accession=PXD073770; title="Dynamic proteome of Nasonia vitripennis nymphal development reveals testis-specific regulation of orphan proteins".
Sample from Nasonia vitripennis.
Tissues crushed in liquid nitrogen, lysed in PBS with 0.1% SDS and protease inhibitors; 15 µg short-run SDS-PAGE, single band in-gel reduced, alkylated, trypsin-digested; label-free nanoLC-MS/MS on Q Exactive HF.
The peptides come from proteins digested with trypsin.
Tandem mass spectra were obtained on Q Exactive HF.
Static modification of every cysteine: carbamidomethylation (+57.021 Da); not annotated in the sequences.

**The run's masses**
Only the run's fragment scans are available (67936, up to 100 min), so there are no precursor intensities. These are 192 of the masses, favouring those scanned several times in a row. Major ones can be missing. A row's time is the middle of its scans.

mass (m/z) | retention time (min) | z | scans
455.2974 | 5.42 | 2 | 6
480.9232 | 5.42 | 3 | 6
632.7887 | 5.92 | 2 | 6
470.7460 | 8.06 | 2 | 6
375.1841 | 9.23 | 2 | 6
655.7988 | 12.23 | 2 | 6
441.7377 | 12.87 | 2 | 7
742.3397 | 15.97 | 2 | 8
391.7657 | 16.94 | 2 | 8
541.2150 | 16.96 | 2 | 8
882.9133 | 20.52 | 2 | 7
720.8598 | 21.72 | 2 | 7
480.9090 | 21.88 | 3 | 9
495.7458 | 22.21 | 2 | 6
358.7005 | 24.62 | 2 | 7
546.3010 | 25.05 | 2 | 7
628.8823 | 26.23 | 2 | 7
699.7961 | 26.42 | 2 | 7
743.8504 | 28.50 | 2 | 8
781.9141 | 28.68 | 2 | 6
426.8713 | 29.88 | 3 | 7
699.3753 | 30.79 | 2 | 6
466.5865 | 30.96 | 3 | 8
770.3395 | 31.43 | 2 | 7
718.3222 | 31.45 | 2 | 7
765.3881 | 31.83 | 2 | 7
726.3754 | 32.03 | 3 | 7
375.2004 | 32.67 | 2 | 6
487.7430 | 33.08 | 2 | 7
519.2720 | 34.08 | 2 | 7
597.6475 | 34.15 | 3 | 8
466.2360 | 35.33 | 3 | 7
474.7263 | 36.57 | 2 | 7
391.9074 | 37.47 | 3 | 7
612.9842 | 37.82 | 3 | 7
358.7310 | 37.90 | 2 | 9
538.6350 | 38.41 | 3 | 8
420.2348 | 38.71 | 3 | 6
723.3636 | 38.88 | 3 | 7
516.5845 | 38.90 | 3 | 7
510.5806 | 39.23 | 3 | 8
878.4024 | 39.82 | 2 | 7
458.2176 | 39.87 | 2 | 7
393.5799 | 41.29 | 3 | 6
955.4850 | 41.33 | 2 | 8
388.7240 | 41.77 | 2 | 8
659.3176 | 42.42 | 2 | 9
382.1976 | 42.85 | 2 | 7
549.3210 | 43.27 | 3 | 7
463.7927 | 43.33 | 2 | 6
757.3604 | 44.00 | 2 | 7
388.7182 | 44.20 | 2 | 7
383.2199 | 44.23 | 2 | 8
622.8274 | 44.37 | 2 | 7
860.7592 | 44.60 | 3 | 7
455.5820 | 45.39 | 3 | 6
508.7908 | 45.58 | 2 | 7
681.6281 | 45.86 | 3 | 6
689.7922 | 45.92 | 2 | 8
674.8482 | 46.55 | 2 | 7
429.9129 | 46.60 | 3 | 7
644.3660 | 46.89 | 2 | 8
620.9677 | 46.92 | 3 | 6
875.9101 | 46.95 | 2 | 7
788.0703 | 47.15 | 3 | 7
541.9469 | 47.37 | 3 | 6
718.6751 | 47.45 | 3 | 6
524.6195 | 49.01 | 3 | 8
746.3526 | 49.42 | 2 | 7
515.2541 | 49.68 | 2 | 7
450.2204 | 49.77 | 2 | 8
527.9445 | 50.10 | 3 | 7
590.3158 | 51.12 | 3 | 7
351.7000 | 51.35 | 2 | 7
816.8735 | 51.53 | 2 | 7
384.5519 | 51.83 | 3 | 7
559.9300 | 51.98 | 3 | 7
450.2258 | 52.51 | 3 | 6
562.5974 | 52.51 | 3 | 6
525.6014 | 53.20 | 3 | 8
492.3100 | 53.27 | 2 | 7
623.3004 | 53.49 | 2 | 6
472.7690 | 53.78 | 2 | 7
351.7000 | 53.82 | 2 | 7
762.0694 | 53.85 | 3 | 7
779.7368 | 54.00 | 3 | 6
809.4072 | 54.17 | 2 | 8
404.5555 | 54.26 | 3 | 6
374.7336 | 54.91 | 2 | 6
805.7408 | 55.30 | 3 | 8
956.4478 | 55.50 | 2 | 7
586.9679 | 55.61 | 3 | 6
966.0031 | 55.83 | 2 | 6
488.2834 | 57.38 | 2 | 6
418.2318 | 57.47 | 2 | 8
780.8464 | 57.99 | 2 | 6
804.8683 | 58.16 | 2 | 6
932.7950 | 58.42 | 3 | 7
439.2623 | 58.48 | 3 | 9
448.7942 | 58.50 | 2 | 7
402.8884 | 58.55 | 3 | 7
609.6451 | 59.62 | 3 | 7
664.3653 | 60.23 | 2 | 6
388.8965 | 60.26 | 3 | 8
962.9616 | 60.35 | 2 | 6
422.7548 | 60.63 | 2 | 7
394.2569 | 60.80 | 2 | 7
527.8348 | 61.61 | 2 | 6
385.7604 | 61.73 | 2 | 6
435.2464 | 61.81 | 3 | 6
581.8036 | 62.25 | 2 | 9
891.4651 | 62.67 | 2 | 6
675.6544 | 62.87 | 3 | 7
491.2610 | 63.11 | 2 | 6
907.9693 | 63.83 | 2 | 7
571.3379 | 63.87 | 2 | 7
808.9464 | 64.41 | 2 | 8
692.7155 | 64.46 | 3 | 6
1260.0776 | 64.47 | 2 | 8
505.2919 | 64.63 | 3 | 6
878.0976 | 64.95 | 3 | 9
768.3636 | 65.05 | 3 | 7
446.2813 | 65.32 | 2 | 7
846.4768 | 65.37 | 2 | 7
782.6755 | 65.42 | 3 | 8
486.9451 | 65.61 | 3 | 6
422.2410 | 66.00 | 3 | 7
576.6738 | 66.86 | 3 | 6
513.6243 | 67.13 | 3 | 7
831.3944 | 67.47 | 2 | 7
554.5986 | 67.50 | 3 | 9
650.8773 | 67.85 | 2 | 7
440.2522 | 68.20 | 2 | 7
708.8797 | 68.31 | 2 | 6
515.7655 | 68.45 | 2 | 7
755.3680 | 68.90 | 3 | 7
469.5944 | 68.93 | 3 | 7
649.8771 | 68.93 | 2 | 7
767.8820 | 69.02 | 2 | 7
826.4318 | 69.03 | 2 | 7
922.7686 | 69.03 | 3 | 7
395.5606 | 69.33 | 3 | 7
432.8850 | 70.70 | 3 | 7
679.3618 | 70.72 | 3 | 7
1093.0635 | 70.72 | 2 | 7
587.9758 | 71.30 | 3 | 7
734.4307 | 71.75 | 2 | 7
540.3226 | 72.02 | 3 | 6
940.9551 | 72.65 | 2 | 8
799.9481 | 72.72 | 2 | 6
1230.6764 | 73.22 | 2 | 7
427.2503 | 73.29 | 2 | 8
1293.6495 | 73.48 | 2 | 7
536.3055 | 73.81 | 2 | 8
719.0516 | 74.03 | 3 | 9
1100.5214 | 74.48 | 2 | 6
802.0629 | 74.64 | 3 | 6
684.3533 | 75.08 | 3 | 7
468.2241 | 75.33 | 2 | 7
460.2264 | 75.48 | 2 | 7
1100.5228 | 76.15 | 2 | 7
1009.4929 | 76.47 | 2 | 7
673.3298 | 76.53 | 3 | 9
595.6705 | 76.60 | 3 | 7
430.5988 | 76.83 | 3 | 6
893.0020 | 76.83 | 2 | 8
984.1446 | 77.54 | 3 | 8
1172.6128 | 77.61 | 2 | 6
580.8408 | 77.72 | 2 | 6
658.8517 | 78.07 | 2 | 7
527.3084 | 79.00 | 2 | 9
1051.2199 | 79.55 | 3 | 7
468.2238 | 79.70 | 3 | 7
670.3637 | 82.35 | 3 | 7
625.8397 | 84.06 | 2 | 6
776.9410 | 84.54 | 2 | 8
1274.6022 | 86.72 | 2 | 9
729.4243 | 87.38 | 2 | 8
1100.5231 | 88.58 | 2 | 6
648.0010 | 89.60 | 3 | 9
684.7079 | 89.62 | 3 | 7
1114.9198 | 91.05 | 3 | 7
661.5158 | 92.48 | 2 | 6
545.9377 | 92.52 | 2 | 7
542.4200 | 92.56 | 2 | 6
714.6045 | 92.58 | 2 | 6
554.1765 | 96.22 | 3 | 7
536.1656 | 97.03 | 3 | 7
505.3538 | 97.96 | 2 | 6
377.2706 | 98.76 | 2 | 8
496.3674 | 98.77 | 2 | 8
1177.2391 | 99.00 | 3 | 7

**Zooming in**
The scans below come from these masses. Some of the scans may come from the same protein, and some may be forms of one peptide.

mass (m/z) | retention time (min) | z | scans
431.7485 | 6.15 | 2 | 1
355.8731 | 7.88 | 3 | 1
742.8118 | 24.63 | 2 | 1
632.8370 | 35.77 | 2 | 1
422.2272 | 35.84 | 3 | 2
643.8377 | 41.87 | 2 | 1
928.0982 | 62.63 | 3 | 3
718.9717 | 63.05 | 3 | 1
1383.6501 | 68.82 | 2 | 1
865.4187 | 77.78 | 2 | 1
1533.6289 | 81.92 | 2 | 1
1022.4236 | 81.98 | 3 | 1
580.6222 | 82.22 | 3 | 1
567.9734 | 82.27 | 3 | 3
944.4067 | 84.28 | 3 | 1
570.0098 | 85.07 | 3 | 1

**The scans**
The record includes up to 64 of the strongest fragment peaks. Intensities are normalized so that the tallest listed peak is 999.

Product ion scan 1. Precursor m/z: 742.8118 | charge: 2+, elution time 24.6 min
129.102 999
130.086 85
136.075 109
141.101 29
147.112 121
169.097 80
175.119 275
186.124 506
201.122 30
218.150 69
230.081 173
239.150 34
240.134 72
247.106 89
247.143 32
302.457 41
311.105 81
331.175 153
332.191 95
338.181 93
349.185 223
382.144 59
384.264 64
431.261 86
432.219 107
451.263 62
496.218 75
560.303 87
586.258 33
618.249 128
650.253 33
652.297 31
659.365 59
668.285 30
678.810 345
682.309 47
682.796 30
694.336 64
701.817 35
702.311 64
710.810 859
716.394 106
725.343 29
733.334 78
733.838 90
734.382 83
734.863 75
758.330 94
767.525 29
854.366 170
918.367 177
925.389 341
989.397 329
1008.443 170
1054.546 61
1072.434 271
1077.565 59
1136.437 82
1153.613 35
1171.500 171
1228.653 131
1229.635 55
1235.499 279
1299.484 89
Assignments: 136.075 [imm. Y], 169.097 [b2-NH3], 175.119 [y1], 186.124 [b2], 331.175 [b3-H2O], 338.181 [y2], 349.185 [b3], 382.144 [internal YM[+15.9949]A], 432.219 [b4-CH4SO], 451.263 [y3], 496.218 [b4], 618.249 [y9-CH4SO^2], 650.253 [y9^2], 694.336 [y5-CH4SO], 710.810 [prec-CH4SO^2], 758.330 [y5], 854.366 [y6-CH4SO], 918.367 [y6], 989.397 [y7], 1072.434 [y8-CH4SO], 1136.437 [y8], 1235.499 [y9-CH4SO], 1299.484 [y9]
Putative peptide: GKYM[+15.9949]ACCM[+15.9949]LYR
Conf.: 99%
From: Tubulin alpha chain (100123147, A0A7M7G8B7)
Likely co-fragmented peptide: KQAEQQLVEVNAK, 2+, precursor 742.91. Ions: 147.112 [y1], 218.150 [y2], 332.191 [y3], 431.261 [y4], 560.303 [y5], 659.365 [y6], 1054.546 [b9], 1153.613 [b10], 1228.653 [y11]

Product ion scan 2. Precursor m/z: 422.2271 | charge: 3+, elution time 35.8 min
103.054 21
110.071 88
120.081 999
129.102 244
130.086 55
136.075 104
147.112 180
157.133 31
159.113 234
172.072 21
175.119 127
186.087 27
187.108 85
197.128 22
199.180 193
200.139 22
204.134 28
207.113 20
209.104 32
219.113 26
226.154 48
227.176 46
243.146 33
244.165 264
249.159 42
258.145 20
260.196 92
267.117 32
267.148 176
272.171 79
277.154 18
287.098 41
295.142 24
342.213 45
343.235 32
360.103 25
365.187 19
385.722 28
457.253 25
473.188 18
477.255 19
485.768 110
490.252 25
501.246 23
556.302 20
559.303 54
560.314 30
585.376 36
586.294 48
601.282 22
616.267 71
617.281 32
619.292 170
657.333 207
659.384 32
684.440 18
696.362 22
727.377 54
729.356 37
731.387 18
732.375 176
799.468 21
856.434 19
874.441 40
Assignments: 120.081 [imm. F], 129.102 [y1-H2O], 130.086 [y1-NH3], 147.112 [y1], 172.072 [internal GN], 197.128 [internal VP], 226.154 [y2-H2O], 243.146 [internal NK], 244.165 [y2], 267.148 [a2], 287.098 [internal GND], 295.142 [b2], 342.213 [internal VNK], 343.235 [y3], 457.253 [y8^2], 477.255 [y9-NH3^2], 485.768 [y9^2], 559.303 [y10^2], 585.376 [y5], 684.440 [y6], 799.468 [y7]
Putative peptide: FFGNDVNKVPK
Conf.: 99%
From: Glucosamine-6-phosphate isomerase (100115436, A0A7M7GHZ8)

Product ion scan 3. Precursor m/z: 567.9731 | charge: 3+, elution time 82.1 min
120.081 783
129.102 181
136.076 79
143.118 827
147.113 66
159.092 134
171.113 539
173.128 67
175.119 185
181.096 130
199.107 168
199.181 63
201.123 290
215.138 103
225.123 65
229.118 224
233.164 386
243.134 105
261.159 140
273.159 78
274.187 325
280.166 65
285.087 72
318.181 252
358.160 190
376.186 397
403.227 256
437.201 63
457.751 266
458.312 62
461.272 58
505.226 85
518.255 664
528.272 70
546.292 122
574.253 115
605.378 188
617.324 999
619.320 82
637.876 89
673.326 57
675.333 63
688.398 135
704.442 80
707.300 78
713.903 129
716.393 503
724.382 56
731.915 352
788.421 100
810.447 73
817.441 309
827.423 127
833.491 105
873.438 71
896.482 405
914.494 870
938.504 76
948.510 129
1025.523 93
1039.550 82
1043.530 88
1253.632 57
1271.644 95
Assignments: 120.081 [imm. F], 143.118 [a2], 171.113 [b2], 173.128 [internal TV-CO], 175.119 [y1], 181.096 [internal PT-H2O], 199.107 [internal PT], 201.123 [internal TV], 215.138 [internal LE-CO], 225.123 [internal LE-H2O], 229.118 [internal ID], 233.164 [internal FI-CO], 243.134 [internal LE], 261.159 [internal FI], 274.187 [y2], 318.181 [b3], 358.160 [internal DLE], 376.186 [internal FID], 403.227 [y3], 457.751 [y8^2], 518.255 [y4], 546.292 [b5], 617.324 [y5], 716.393 [y6], 788.421 [b7], 817.441 [y7], 896.482 [y8-H2O], 914.494 [y8], 1025.523 [y9-H2O], 1043.530 [y9], 1253.632 [y11-H2O], 1271.644 [y11]
Putative peptide: AVFIDLEPTVVDEVR
Conf.: 99%
From: Tubulin alpha chain (100123147, A0A7M7G8B7)

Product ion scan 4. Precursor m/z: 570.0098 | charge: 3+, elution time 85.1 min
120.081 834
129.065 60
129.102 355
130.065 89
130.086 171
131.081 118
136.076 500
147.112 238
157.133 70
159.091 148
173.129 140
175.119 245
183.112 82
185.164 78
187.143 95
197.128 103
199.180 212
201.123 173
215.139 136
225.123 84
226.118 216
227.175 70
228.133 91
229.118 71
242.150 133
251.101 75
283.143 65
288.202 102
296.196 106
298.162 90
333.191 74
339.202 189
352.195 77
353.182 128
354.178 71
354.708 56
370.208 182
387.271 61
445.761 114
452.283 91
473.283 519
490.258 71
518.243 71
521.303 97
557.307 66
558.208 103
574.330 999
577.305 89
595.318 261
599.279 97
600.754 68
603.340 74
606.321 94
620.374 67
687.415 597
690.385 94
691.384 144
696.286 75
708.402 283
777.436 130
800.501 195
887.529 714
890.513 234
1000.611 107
Assignments: 173.129 [internal IS-CO], 175.119 [y1], 183.112 [internal IS-H2O], 187.143 [internal IT-CO], 197.128 [internal IT-H2O], 199.180 [internal II-CO], 201.123 [internal IS], 215.139 [internal IT], 225.123 [b2-NH3], 226.118 [internal QP], 227.175 [internal II], 242.150 [b2], 288.202 [y2], 339.202 [internal LQP], 352.195 [b3-H2O], 353.182 [b3-NH3], 354.178 [internal QPQ], 370.208 [b3], 452.283 [internal PQII], 473.283 [y4], 557.307 [y5-NH3], 574.330 [y5], 577.305 [b5-H2O], 595.318 [b5], 687.415 [y6], 708.402 [b6], 800.501 [y7], 887.529 [y8], 890.513 [b8-H2O], 1000.611 [y9]
Putative peptide: QLQPQIISLITGQIR
Conf.: 99%
From: PDZ domain-containing protein 8 (A0A7M7PZQ3)

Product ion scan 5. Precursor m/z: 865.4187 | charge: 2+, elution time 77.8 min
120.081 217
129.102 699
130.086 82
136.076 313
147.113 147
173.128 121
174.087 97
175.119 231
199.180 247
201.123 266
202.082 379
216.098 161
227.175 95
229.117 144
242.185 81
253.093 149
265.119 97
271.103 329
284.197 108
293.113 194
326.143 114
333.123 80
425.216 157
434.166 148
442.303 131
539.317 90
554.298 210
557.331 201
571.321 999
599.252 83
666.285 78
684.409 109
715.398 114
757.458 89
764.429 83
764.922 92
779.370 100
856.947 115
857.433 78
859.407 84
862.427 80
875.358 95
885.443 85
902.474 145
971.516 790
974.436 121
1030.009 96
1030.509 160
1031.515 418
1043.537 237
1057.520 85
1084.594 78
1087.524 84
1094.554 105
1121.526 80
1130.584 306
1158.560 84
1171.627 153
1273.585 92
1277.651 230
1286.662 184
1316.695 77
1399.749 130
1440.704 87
Assignments: no ion series assigned
Putative peptide: no peptide assigned

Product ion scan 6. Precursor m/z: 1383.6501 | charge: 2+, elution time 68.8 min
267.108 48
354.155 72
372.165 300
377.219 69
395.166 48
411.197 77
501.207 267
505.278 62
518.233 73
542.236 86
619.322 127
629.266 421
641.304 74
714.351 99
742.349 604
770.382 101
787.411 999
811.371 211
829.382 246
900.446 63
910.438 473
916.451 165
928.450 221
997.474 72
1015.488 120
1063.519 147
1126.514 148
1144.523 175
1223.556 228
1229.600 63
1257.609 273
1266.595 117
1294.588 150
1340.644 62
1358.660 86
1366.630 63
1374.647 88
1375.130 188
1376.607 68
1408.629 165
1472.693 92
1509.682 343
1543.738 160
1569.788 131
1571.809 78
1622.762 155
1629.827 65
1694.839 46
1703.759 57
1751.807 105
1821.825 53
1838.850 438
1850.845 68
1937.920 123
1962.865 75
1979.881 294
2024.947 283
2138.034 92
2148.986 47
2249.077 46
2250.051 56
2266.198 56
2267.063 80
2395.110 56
Assignments: 267.108 [internal HE], 354.155 [b3-H2O], 372.165 [b3], 377.219 [y3], 395.166 [internal HEQ], 411.197 [internal PANQ], 501.207 [b4], 505.278 [y4], 542.236 [internal PANQM], 619.322 [y5], 629.266 [b5], 641.304 [internal PANQMV], 714.351 [a6], 742.349 [b6], 770.382 [y7-NH3], 787.411 [y7], 811.371 [b7-H2O], 829.382 [b7], 910.438 [b8-H2O], 916.451 [y8], 928.450 [b8], 997.474 [b9-H2O], 1015.488 [b9], 1063.519 [y9], 1126.514 [b10-H2O], 1144.523 [b10], 1223.556 [y10], 1257.609 [b11], 1266.595 [y22^2], 1294.588 [y11], 1340.644 [b12-H2O], 1358.660 [b12], 1374.647 [prec-H2O^2], 1375.130 [prec-NH3^2], 1408.629 [y12], 1472.693 [b13], 1509.682 [y13], 1543.738 [b14], 1622.762 [y14], 1703.759 [b15], 1751.807 [y15], 1821.825 [y16-NH3], 1838.850 [y16], 1850.845 [b16], 1937.920 [y17], 1962.865 [b17-NH3], 1979.881 [b17], 2024.947 [y18], 2138.034 [y19], 2249.077 [y20-NH3], 2395.110 [y21]
Putative peptide: AYHEQLSVSEITNACFEPANQMVK
Conf.: 99%
From: a variant or close relative of Tubulin alpha chain (100123147, A0A7M7G8B7)

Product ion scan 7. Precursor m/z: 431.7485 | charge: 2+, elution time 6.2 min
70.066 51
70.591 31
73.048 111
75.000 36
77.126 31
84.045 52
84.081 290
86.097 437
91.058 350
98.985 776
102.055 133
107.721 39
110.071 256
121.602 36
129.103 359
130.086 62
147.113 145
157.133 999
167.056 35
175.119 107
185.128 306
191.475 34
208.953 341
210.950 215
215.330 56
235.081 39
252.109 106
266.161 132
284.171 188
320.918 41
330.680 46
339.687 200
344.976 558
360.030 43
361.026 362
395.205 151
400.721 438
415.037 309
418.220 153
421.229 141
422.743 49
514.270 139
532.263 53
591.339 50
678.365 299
Assignments: 84.081 [imm. K-NH3], 86.097 [imm. L/I], 110.071 [imm. H], 129.103 [y1-H2O], 130.086 [y1-NH3], 147.113 [y1], 157.133 [a2], 185.128 [b2], 266.161 [y2-H2O], 284.171 [y2], 330.680 [y6-H2O^2], 339.687 [y6^2], 395.205 [internal SAVH], 421.229 [y3], 422.743 [prec-H2O^2], 591.339 [y5], 678.365 [y6]
Putative peptide: ALSAVHHK
Conf.: 99%
From: Glucosamine-6-phosphate isomerase (100115436, A0A7M7GHZ8)

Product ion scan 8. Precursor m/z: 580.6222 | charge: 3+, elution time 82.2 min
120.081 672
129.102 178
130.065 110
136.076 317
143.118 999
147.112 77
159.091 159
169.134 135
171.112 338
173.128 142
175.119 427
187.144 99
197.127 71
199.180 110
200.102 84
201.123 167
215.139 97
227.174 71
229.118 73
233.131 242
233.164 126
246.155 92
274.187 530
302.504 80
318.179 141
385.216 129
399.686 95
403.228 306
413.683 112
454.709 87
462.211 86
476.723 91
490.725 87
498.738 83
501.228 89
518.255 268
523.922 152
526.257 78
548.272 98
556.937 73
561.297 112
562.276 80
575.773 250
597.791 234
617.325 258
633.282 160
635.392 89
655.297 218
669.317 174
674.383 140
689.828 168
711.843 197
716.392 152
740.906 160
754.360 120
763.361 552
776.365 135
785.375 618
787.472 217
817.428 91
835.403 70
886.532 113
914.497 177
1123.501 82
Compared with scan 3, this peptide measures about 37.95 Da heavier. Recurring here: that scan's b3, y1, y2, y3, y4, y5, y6 and y8.
Assignments: 120.081 [imm. F], 143.118 [a2], 171.112 [b2], 173.128 [internal TV-CO], 175.119 [y1], 201.123 [internal TV], 229.118 [internal EV], 274.187 [y2], 318.179 [b3], 385.216 [y3-H2O], 403.228 [y3], 501.228 [y4-NH3], 518.255 [y4], 523.922 [y13^3], 617.325 [y5], 655.297 [y11^2], 711.843 [y12^2], 716.392 [y6], 776.365 [y13-H2O^2], 785.375 [y13^2], 914.497 [y8]
Putative peptide: AVFIDLEPTVVDEVR plus a calcium ion in place of two protons (+37.947 Da), site not determined
Conf.: 90%
From: Tubulin alpha chain (100123147, A0A7M7G8B7)

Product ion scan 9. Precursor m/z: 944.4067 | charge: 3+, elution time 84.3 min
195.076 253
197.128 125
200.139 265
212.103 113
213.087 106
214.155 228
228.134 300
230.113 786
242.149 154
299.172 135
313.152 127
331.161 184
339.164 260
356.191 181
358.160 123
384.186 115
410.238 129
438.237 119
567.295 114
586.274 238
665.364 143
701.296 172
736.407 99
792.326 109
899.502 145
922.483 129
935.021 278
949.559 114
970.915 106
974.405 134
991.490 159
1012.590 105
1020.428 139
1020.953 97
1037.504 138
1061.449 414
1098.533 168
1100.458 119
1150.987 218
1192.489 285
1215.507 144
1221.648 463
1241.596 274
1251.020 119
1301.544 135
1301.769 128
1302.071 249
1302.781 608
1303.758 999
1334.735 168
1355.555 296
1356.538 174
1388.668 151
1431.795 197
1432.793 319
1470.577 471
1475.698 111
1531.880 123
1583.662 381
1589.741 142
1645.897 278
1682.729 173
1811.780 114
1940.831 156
Assignments: 200.139 [y2-H2O], 212.103 [b2-H2O], 213.087 [b2-NH3], 230.113 [b2], 313.152 [b3-H2O], 331.161 [b3], 358.160 [internal VEE], 384.186 [b4-H2O], 586.274 [y5], 701.296 [y6], 792.326 [b7], 970.915 [y16^2], 974.405 [y8], 1020.428 [b9], 1061.449 [y9], 1100.458 [y18^2], 1150.987 [y19^2], 1192.489 [y10], 1215.507 [y20^2], 1251.020 [y21^2], 1301.544 [y22^2], 1355.555 [y11], 1470.577 [y12], 1583.662 [y13], 1682.729 [y14], 1811.780 [y15], 1940.831 [y16]
Putative peptide: TQTAETCVEEVIDYMSCIDHCAAK
Conf.: 99%
From: Cytochrome b-c1 complex subunit 6 (100116915, A0A7M6UVF4)
Likely co-fragmented peptide: NLANSFGFDWAYNLQK, 2+, precursor 944.45. Ions: 228.134 [b2], 299.172 [b3], 665.364 [y5], 1037.504 [y8], 1241.596 [y10], 1388.668 [y11], 1475.698 [y12], 1589.741 [y13]

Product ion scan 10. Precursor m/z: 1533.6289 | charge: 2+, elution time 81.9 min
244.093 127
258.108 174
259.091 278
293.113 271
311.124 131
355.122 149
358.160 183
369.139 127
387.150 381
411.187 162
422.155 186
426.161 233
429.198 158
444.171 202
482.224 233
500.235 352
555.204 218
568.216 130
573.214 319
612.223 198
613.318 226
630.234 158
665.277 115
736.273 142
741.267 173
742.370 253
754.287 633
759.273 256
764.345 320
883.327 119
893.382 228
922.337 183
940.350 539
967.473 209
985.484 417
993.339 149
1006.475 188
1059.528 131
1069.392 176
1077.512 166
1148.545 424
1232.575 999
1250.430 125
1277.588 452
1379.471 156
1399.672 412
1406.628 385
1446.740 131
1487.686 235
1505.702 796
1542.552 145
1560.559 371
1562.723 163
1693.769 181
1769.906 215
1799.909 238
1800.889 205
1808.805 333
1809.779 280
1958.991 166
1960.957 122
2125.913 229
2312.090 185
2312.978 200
Assignments: 244.093 [internal GEG], 258.108 [internal EGA], 259.091 [internal EE], 293.113 [y2-H2O], 311.124 [y2], 358.160 [b3], 387.150 [internal EGAE], 411.187 [b4-H2O], 422.155 [y3-H2O], 429.198 [b4], 482.224 [b5-H2O], 500.235 [b5], 613.318 [b6], 736.273 [y7-H2O], 754.287 [y7], 883.327 [y8], 922.337 [y9-H2O], 940.350 [y9], 967.473 [b9-H2O], 985.484 [b9], 1069.392 [y10], 1148.545 [b10], 1277.588 [b11], 1406.628 [b12], 1487.686 [b13-H2O], 1505.702 [b13], 1542.552 [y15-H2O], 1560.559 [y15], 1562.723 [b14], 1693.769 [b15], 2125.913 [b19]
Putative peptide: EDLAALEKDYEEVGMDSTEGEGEGAEEY selected as M+1
Conf.: 99%
From: Tubulin alpha chain (100123147, A0A7M7G8B7)

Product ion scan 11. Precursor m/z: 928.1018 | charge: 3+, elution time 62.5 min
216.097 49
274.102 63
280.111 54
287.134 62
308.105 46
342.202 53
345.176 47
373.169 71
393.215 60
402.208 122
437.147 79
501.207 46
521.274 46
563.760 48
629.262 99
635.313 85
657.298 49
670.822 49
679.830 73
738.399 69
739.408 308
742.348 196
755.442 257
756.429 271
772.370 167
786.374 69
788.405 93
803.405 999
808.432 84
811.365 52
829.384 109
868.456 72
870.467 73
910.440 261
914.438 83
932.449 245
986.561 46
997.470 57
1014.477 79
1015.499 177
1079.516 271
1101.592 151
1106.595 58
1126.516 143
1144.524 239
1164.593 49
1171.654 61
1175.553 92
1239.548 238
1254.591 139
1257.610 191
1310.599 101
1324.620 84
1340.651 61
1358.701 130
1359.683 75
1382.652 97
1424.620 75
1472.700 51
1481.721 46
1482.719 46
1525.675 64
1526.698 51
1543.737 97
Against scan 6, the neutral mass is about 16.00 Da heavier. The peaks in common include scan 6's b4, b5, b6, b7, b10, b11, b13 and b14. Moved by the same mass: that scan's y3 to 393.215, y4 to 521.274, y5 to 635.313, y7 to 803.405, y8 to 932.449.
Assignments: 216.097 [internal TN], 280.111 [internal CF-CO], 287.134 [internal TNA], 308.105 [internal CF], 393.215 [y3], 402.208 [y7^2], 437.147 [internal CFE], 501.207 [b4], 521.274 [y4], 563.760 [b10-H2O^2], 629.262 [b5], 635.313 [y5], 657.298 [internal PANQM[+15.9949]V], 670.822 [b12-H2O^2], 679.830 [b12^2], 739.408 [y7-CH4SO], 742.348 [b6], 772.370 [b14^2], 786.374 [y7-NH3], 803.405 [y7], 811.365 [b7-H2O], 829.384 [b7], 868.456 [y8-CH4SO], 910.440 [b8-H2O], 914.438 [y8-H2O], 932.449 [y8], 997.470 [b9-H2O], 1079.516 [y9], 1126.516 [b10-H2O], 1144.524 [b10], 1175.553 [y10-CH4SO], 1239.548 [y10], 1257.610 [b11], 1310.599 [y11], 1340.651 [b12-H2O], 1424.620 [y12], 1472.700 [b13], 1525.675 [y13], 1526.698 [b14-NH3], 1543.737 [b14]
Putative peptide: AYHEQLSVSEITNACFEPANQM[+15.9949]VK
Conf.: 99%
From: a variant or close relative of Tubulin alpha chain (100123147, A0A7M7G8B7)

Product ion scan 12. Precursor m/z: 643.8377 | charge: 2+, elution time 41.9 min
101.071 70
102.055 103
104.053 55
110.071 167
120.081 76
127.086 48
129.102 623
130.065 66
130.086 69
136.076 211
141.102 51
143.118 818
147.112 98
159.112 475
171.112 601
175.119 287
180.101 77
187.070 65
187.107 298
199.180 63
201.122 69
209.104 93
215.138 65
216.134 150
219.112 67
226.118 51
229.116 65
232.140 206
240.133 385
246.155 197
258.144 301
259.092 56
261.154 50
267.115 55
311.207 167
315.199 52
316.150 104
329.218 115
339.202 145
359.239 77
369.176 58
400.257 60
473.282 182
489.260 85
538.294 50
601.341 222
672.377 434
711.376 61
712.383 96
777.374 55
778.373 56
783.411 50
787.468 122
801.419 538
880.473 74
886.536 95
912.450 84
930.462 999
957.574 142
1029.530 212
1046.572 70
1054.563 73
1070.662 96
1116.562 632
Assignments: 101.071 [imm. Q], 102.055 [imm. E], 143.118 [a2], 159.112 [internal VS-CO], 171.112 [b2], 175.119 [y1], 187.107 [internal VS], 201.122 [internal VE-CO], 229.116 [internal VE], 240.133 [b3-H2O], 246.155 [y2], 258.144 [b3], 259.092 [internal EE], 316.150 [internal SVE], 339.202 [b4-H2O], 359.239 [y3], 473.282 [y4], 601.341 [y5], 672.377 [y6], 783.411 [y7-H2O], 801.419 [y7], 912.450 [y8-H2O], 930.462 [y8], 1029.530 [y9], 1116.562 [y10]
Putative peptide: AVSVEEAQNLAR
Conf.: 99%
From: Ras-like protein 2 (A0A7M7G679)

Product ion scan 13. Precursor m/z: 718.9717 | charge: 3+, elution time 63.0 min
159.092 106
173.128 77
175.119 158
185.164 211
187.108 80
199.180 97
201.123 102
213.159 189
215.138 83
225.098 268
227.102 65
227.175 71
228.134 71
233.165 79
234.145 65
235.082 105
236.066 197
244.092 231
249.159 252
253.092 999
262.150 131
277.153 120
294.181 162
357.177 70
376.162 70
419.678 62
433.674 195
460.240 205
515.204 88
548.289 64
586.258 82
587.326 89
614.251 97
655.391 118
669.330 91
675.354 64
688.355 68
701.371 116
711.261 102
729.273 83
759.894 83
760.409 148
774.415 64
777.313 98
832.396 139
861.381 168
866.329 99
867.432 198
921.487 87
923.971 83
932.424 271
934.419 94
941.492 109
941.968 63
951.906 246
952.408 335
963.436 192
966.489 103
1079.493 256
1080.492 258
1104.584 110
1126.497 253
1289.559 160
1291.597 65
Assignments: 225.098 [a2], 235.082 [b2-H2O], 253.092 [b2], 277.153 [y2-NH3], 294.181 [y2], 376.162 [internal NNF], 433.674 [b7^2], 515.204 [b8^2], 614.251 [internal PESYH], 669.330 [y5], 711.261 [b6-H2O], 729.273 [b6], 777.313 [internal PESYHY], 832.396 [y6], 866.329 [b7], 951.906 [y14^2], 952.408 [y14^2+i], 963.436 [y7], 1126.497 [y8], 1289.559 [y9]
Putative peptide: DHPESYHYYMYNNFFK
Conf.: 99%
From: Glucosamine-6-phosphate isomerase (100115436, A0A7M7GHZ8)

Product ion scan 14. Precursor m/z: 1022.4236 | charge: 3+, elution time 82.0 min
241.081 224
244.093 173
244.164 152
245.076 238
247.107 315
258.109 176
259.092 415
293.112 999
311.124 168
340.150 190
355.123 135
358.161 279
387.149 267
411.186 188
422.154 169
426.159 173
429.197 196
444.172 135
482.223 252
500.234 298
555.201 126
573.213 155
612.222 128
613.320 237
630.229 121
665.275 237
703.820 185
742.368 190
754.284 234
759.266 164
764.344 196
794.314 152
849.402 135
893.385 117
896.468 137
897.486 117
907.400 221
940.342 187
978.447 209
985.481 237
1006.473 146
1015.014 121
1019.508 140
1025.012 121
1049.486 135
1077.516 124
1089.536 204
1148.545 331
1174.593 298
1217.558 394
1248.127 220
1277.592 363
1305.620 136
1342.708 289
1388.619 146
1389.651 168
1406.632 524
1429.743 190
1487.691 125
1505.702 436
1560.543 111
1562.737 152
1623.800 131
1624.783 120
Assignments: 241.081 [internal EE-H2O], 244.093 [internal GEG], 245.076 [b2], 258.109 [internal EGA], 259.092 [internal EE], 293.112 [y2-H2O], 311.124 [y2], 340.150 [b3-H2O], 358.161 [b3], 387.149 [internal EGAE], 411.186 [b4-H2O], 422.154 [y3-H2O], 429.197 [b4], 482.223 [b5-H2O], 500.234 [b5], 613.320 [b6], 703.820 [b12^2], 742.368 [b7], 754.284 [y7], 940.342 [y9], 985.481 [b9], 1148.545 [b10], 1277.592 [b11], 1388.619 [b12-H2O], 1406.632 [b12], 1487.691 [b13-H2O], 1505.702 [b13], 1560.543 [y15], 1562.737 [b14]
Putative peptide: EDLAALEKDYEEVGMDSTEGEGEGAEEY
Conf.: 99%
From: Tubulin alpha chain (100123147, A0A7M7G8B7)

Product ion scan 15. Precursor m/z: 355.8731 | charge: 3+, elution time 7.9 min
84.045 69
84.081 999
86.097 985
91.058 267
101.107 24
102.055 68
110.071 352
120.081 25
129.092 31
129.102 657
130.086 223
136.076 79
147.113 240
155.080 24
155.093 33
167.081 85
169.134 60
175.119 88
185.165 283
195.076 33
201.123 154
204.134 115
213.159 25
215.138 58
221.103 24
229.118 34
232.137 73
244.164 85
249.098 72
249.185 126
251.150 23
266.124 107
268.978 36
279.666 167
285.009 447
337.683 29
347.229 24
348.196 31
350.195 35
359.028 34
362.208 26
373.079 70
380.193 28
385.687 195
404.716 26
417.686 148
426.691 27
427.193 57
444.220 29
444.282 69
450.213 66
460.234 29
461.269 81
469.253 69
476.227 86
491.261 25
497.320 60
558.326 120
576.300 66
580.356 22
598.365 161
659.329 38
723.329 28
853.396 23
Assignments: 84.045 [imm. E-H2O], 84.081 [imm. K-NH3], 86.097 [imm. L/I], 101.107 [a1], 102.055 [imm. E], 110.071 [imm. H], 129.102 [y1-H2O], 130.086 [y1-NH3], 147.113 [y1], 279.666 [y5^2], 348.196 [y6^2], 350.195 [prec-NH3^3], 362.208 [y3], 380.193 [internal LEH], 461.269 [y4], 491.261 [b4-NH3], 558.326 [y5]
Putative peptide: KLEHPVNTK
Conf.: 99%
From: Putative inorganic phosphate cotransporter (100119023, A0A7M7H2T0)

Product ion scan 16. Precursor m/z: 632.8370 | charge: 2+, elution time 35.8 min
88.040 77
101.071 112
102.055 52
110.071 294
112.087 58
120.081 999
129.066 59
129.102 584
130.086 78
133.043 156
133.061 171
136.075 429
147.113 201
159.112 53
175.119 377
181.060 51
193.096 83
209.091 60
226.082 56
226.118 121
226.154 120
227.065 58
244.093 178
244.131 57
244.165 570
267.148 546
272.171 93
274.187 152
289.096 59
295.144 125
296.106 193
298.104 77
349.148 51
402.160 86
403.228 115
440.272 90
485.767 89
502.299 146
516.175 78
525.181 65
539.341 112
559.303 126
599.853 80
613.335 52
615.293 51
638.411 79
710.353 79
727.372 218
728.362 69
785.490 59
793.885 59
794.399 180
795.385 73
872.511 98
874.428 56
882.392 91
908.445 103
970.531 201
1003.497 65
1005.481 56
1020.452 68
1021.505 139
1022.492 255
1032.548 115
The same neutral mass as scan 2, in a different charge state and at about the same time. Recurring here: scan 2's b2, y1, y2, y9^2 and y10^2.
Assignments: 88.040 [imm. D], 120.081 [imm. F], 129.102 [y1-H2O], 130.086 [y1-NH3], 147.113 [y1], 226.154 [y2-H2O], 244.165 [y2], 267.148 [a2], 295.144 [b2], 485.767 [y9^2], 559.303 [y10^2], 970.531 [y9], 1003.497 [b9-H2O], 1021.505 [b9]
Putative peptide: FFGNDVNKVPK
Conf.: 90%
From: Glucosamine-6-phosphate isomerase (100115436, A0A7M7GHZ8)
Likely co-fragmented peptide: DQNNYEVEVR, 2+, precursor 633.29. Ions: 175.119 [y1], 244.093 [b2], 274.187 [y2], 403.228 [y3], 502.299 [y4], 794.399 [y6], 908.445 [y7], 1022.492 [y8]

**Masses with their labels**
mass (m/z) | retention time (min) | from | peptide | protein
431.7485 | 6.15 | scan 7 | ALSAVHHK | Glucosamine-6-phosphate isomerase (A0A7M7GHZ8)
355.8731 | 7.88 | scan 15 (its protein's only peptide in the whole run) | KLEHPVNTK | Putative inorganic phosphate cotransporter (A0A7M7H2T0) (rests on one peptide)
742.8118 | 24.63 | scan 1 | GKYM[+15.9949]ACCM[+15.9949]LYR | Tubulin alpha chain (A0A7M7G8B7)
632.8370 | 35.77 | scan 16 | FFGNDVNKVPK | Glucosamine-6-phosphate isomerase (A0A7M7GHZ8)
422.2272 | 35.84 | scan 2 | FFGNDVNKVPK | Glucosamine-6-phosphate isomerase (A0A7M7GHZ8)
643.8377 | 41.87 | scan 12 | AVSVEEAQNLAR | Ras-like protein 2 (A0A7M7G679)
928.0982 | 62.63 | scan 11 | AYHEQLSVSEITNACFEPANQM[+15.9949]VK | a variant or close relative of Tubulin alpha chain (A0A7M7G8B7)
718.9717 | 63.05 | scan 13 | DHPESYHYYMYNNFFK | Glucosamine-6-phosphate isomerase (A0A7M7GHZ8)
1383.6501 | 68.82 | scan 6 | AYHEQLSVSEITNACFEPANQMVK | a variant or close relative of Tubulin alpha chain (A0A7M7G8B7)
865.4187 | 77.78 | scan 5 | no label | -
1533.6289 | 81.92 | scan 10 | EDLAALEKDYEEVGMDSTEGEGEGAEEY selected as M+1 | Tubulin alpha chain (A0A7M7G8B7)
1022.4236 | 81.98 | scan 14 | EDLAALEKDYEEVGMDSTEGEGEGAEEY | Tubulin alpha chain (A0A7M7G8B7)
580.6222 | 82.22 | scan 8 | AVFIDLEPTVVDEVR with a calcium ion in place of two protons (+37.947 Da) (unlocalised) | Tubulin alpha chain (A0A7M7G8B7)
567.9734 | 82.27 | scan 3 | AVFIDLEPTVVDEVR | Tubulin alpha chain (A0A7M7G8B7)
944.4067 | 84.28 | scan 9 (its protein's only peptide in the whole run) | TQTAETCVEEVIDYMSCIDHCAAK | Cytochrome b-c1 complex subunit 6 (A0A7M6UVF4) (rests on one peptide)
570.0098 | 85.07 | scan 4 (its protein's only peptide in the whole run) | QLQPQIISLITGQIR | PDZ domain-containing protein 8 (A0A7M7PZQ3) (rests on one peptide)

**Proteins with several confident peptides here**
- Scans 1, 3, 6, 8, 10, 11 and 14: 4 peptides of Tubulin alpha chain (100123147, A0A7M7G8B7) or of its close relatives.
- Scans 2, 7, 13 and 16: 3 peptides of Glucosamine-6-phosphate isomerase (100115436, A0A7M7GHZ8). These scans cover residues 80-95, 173-183 and 257-264 of its 281 residues.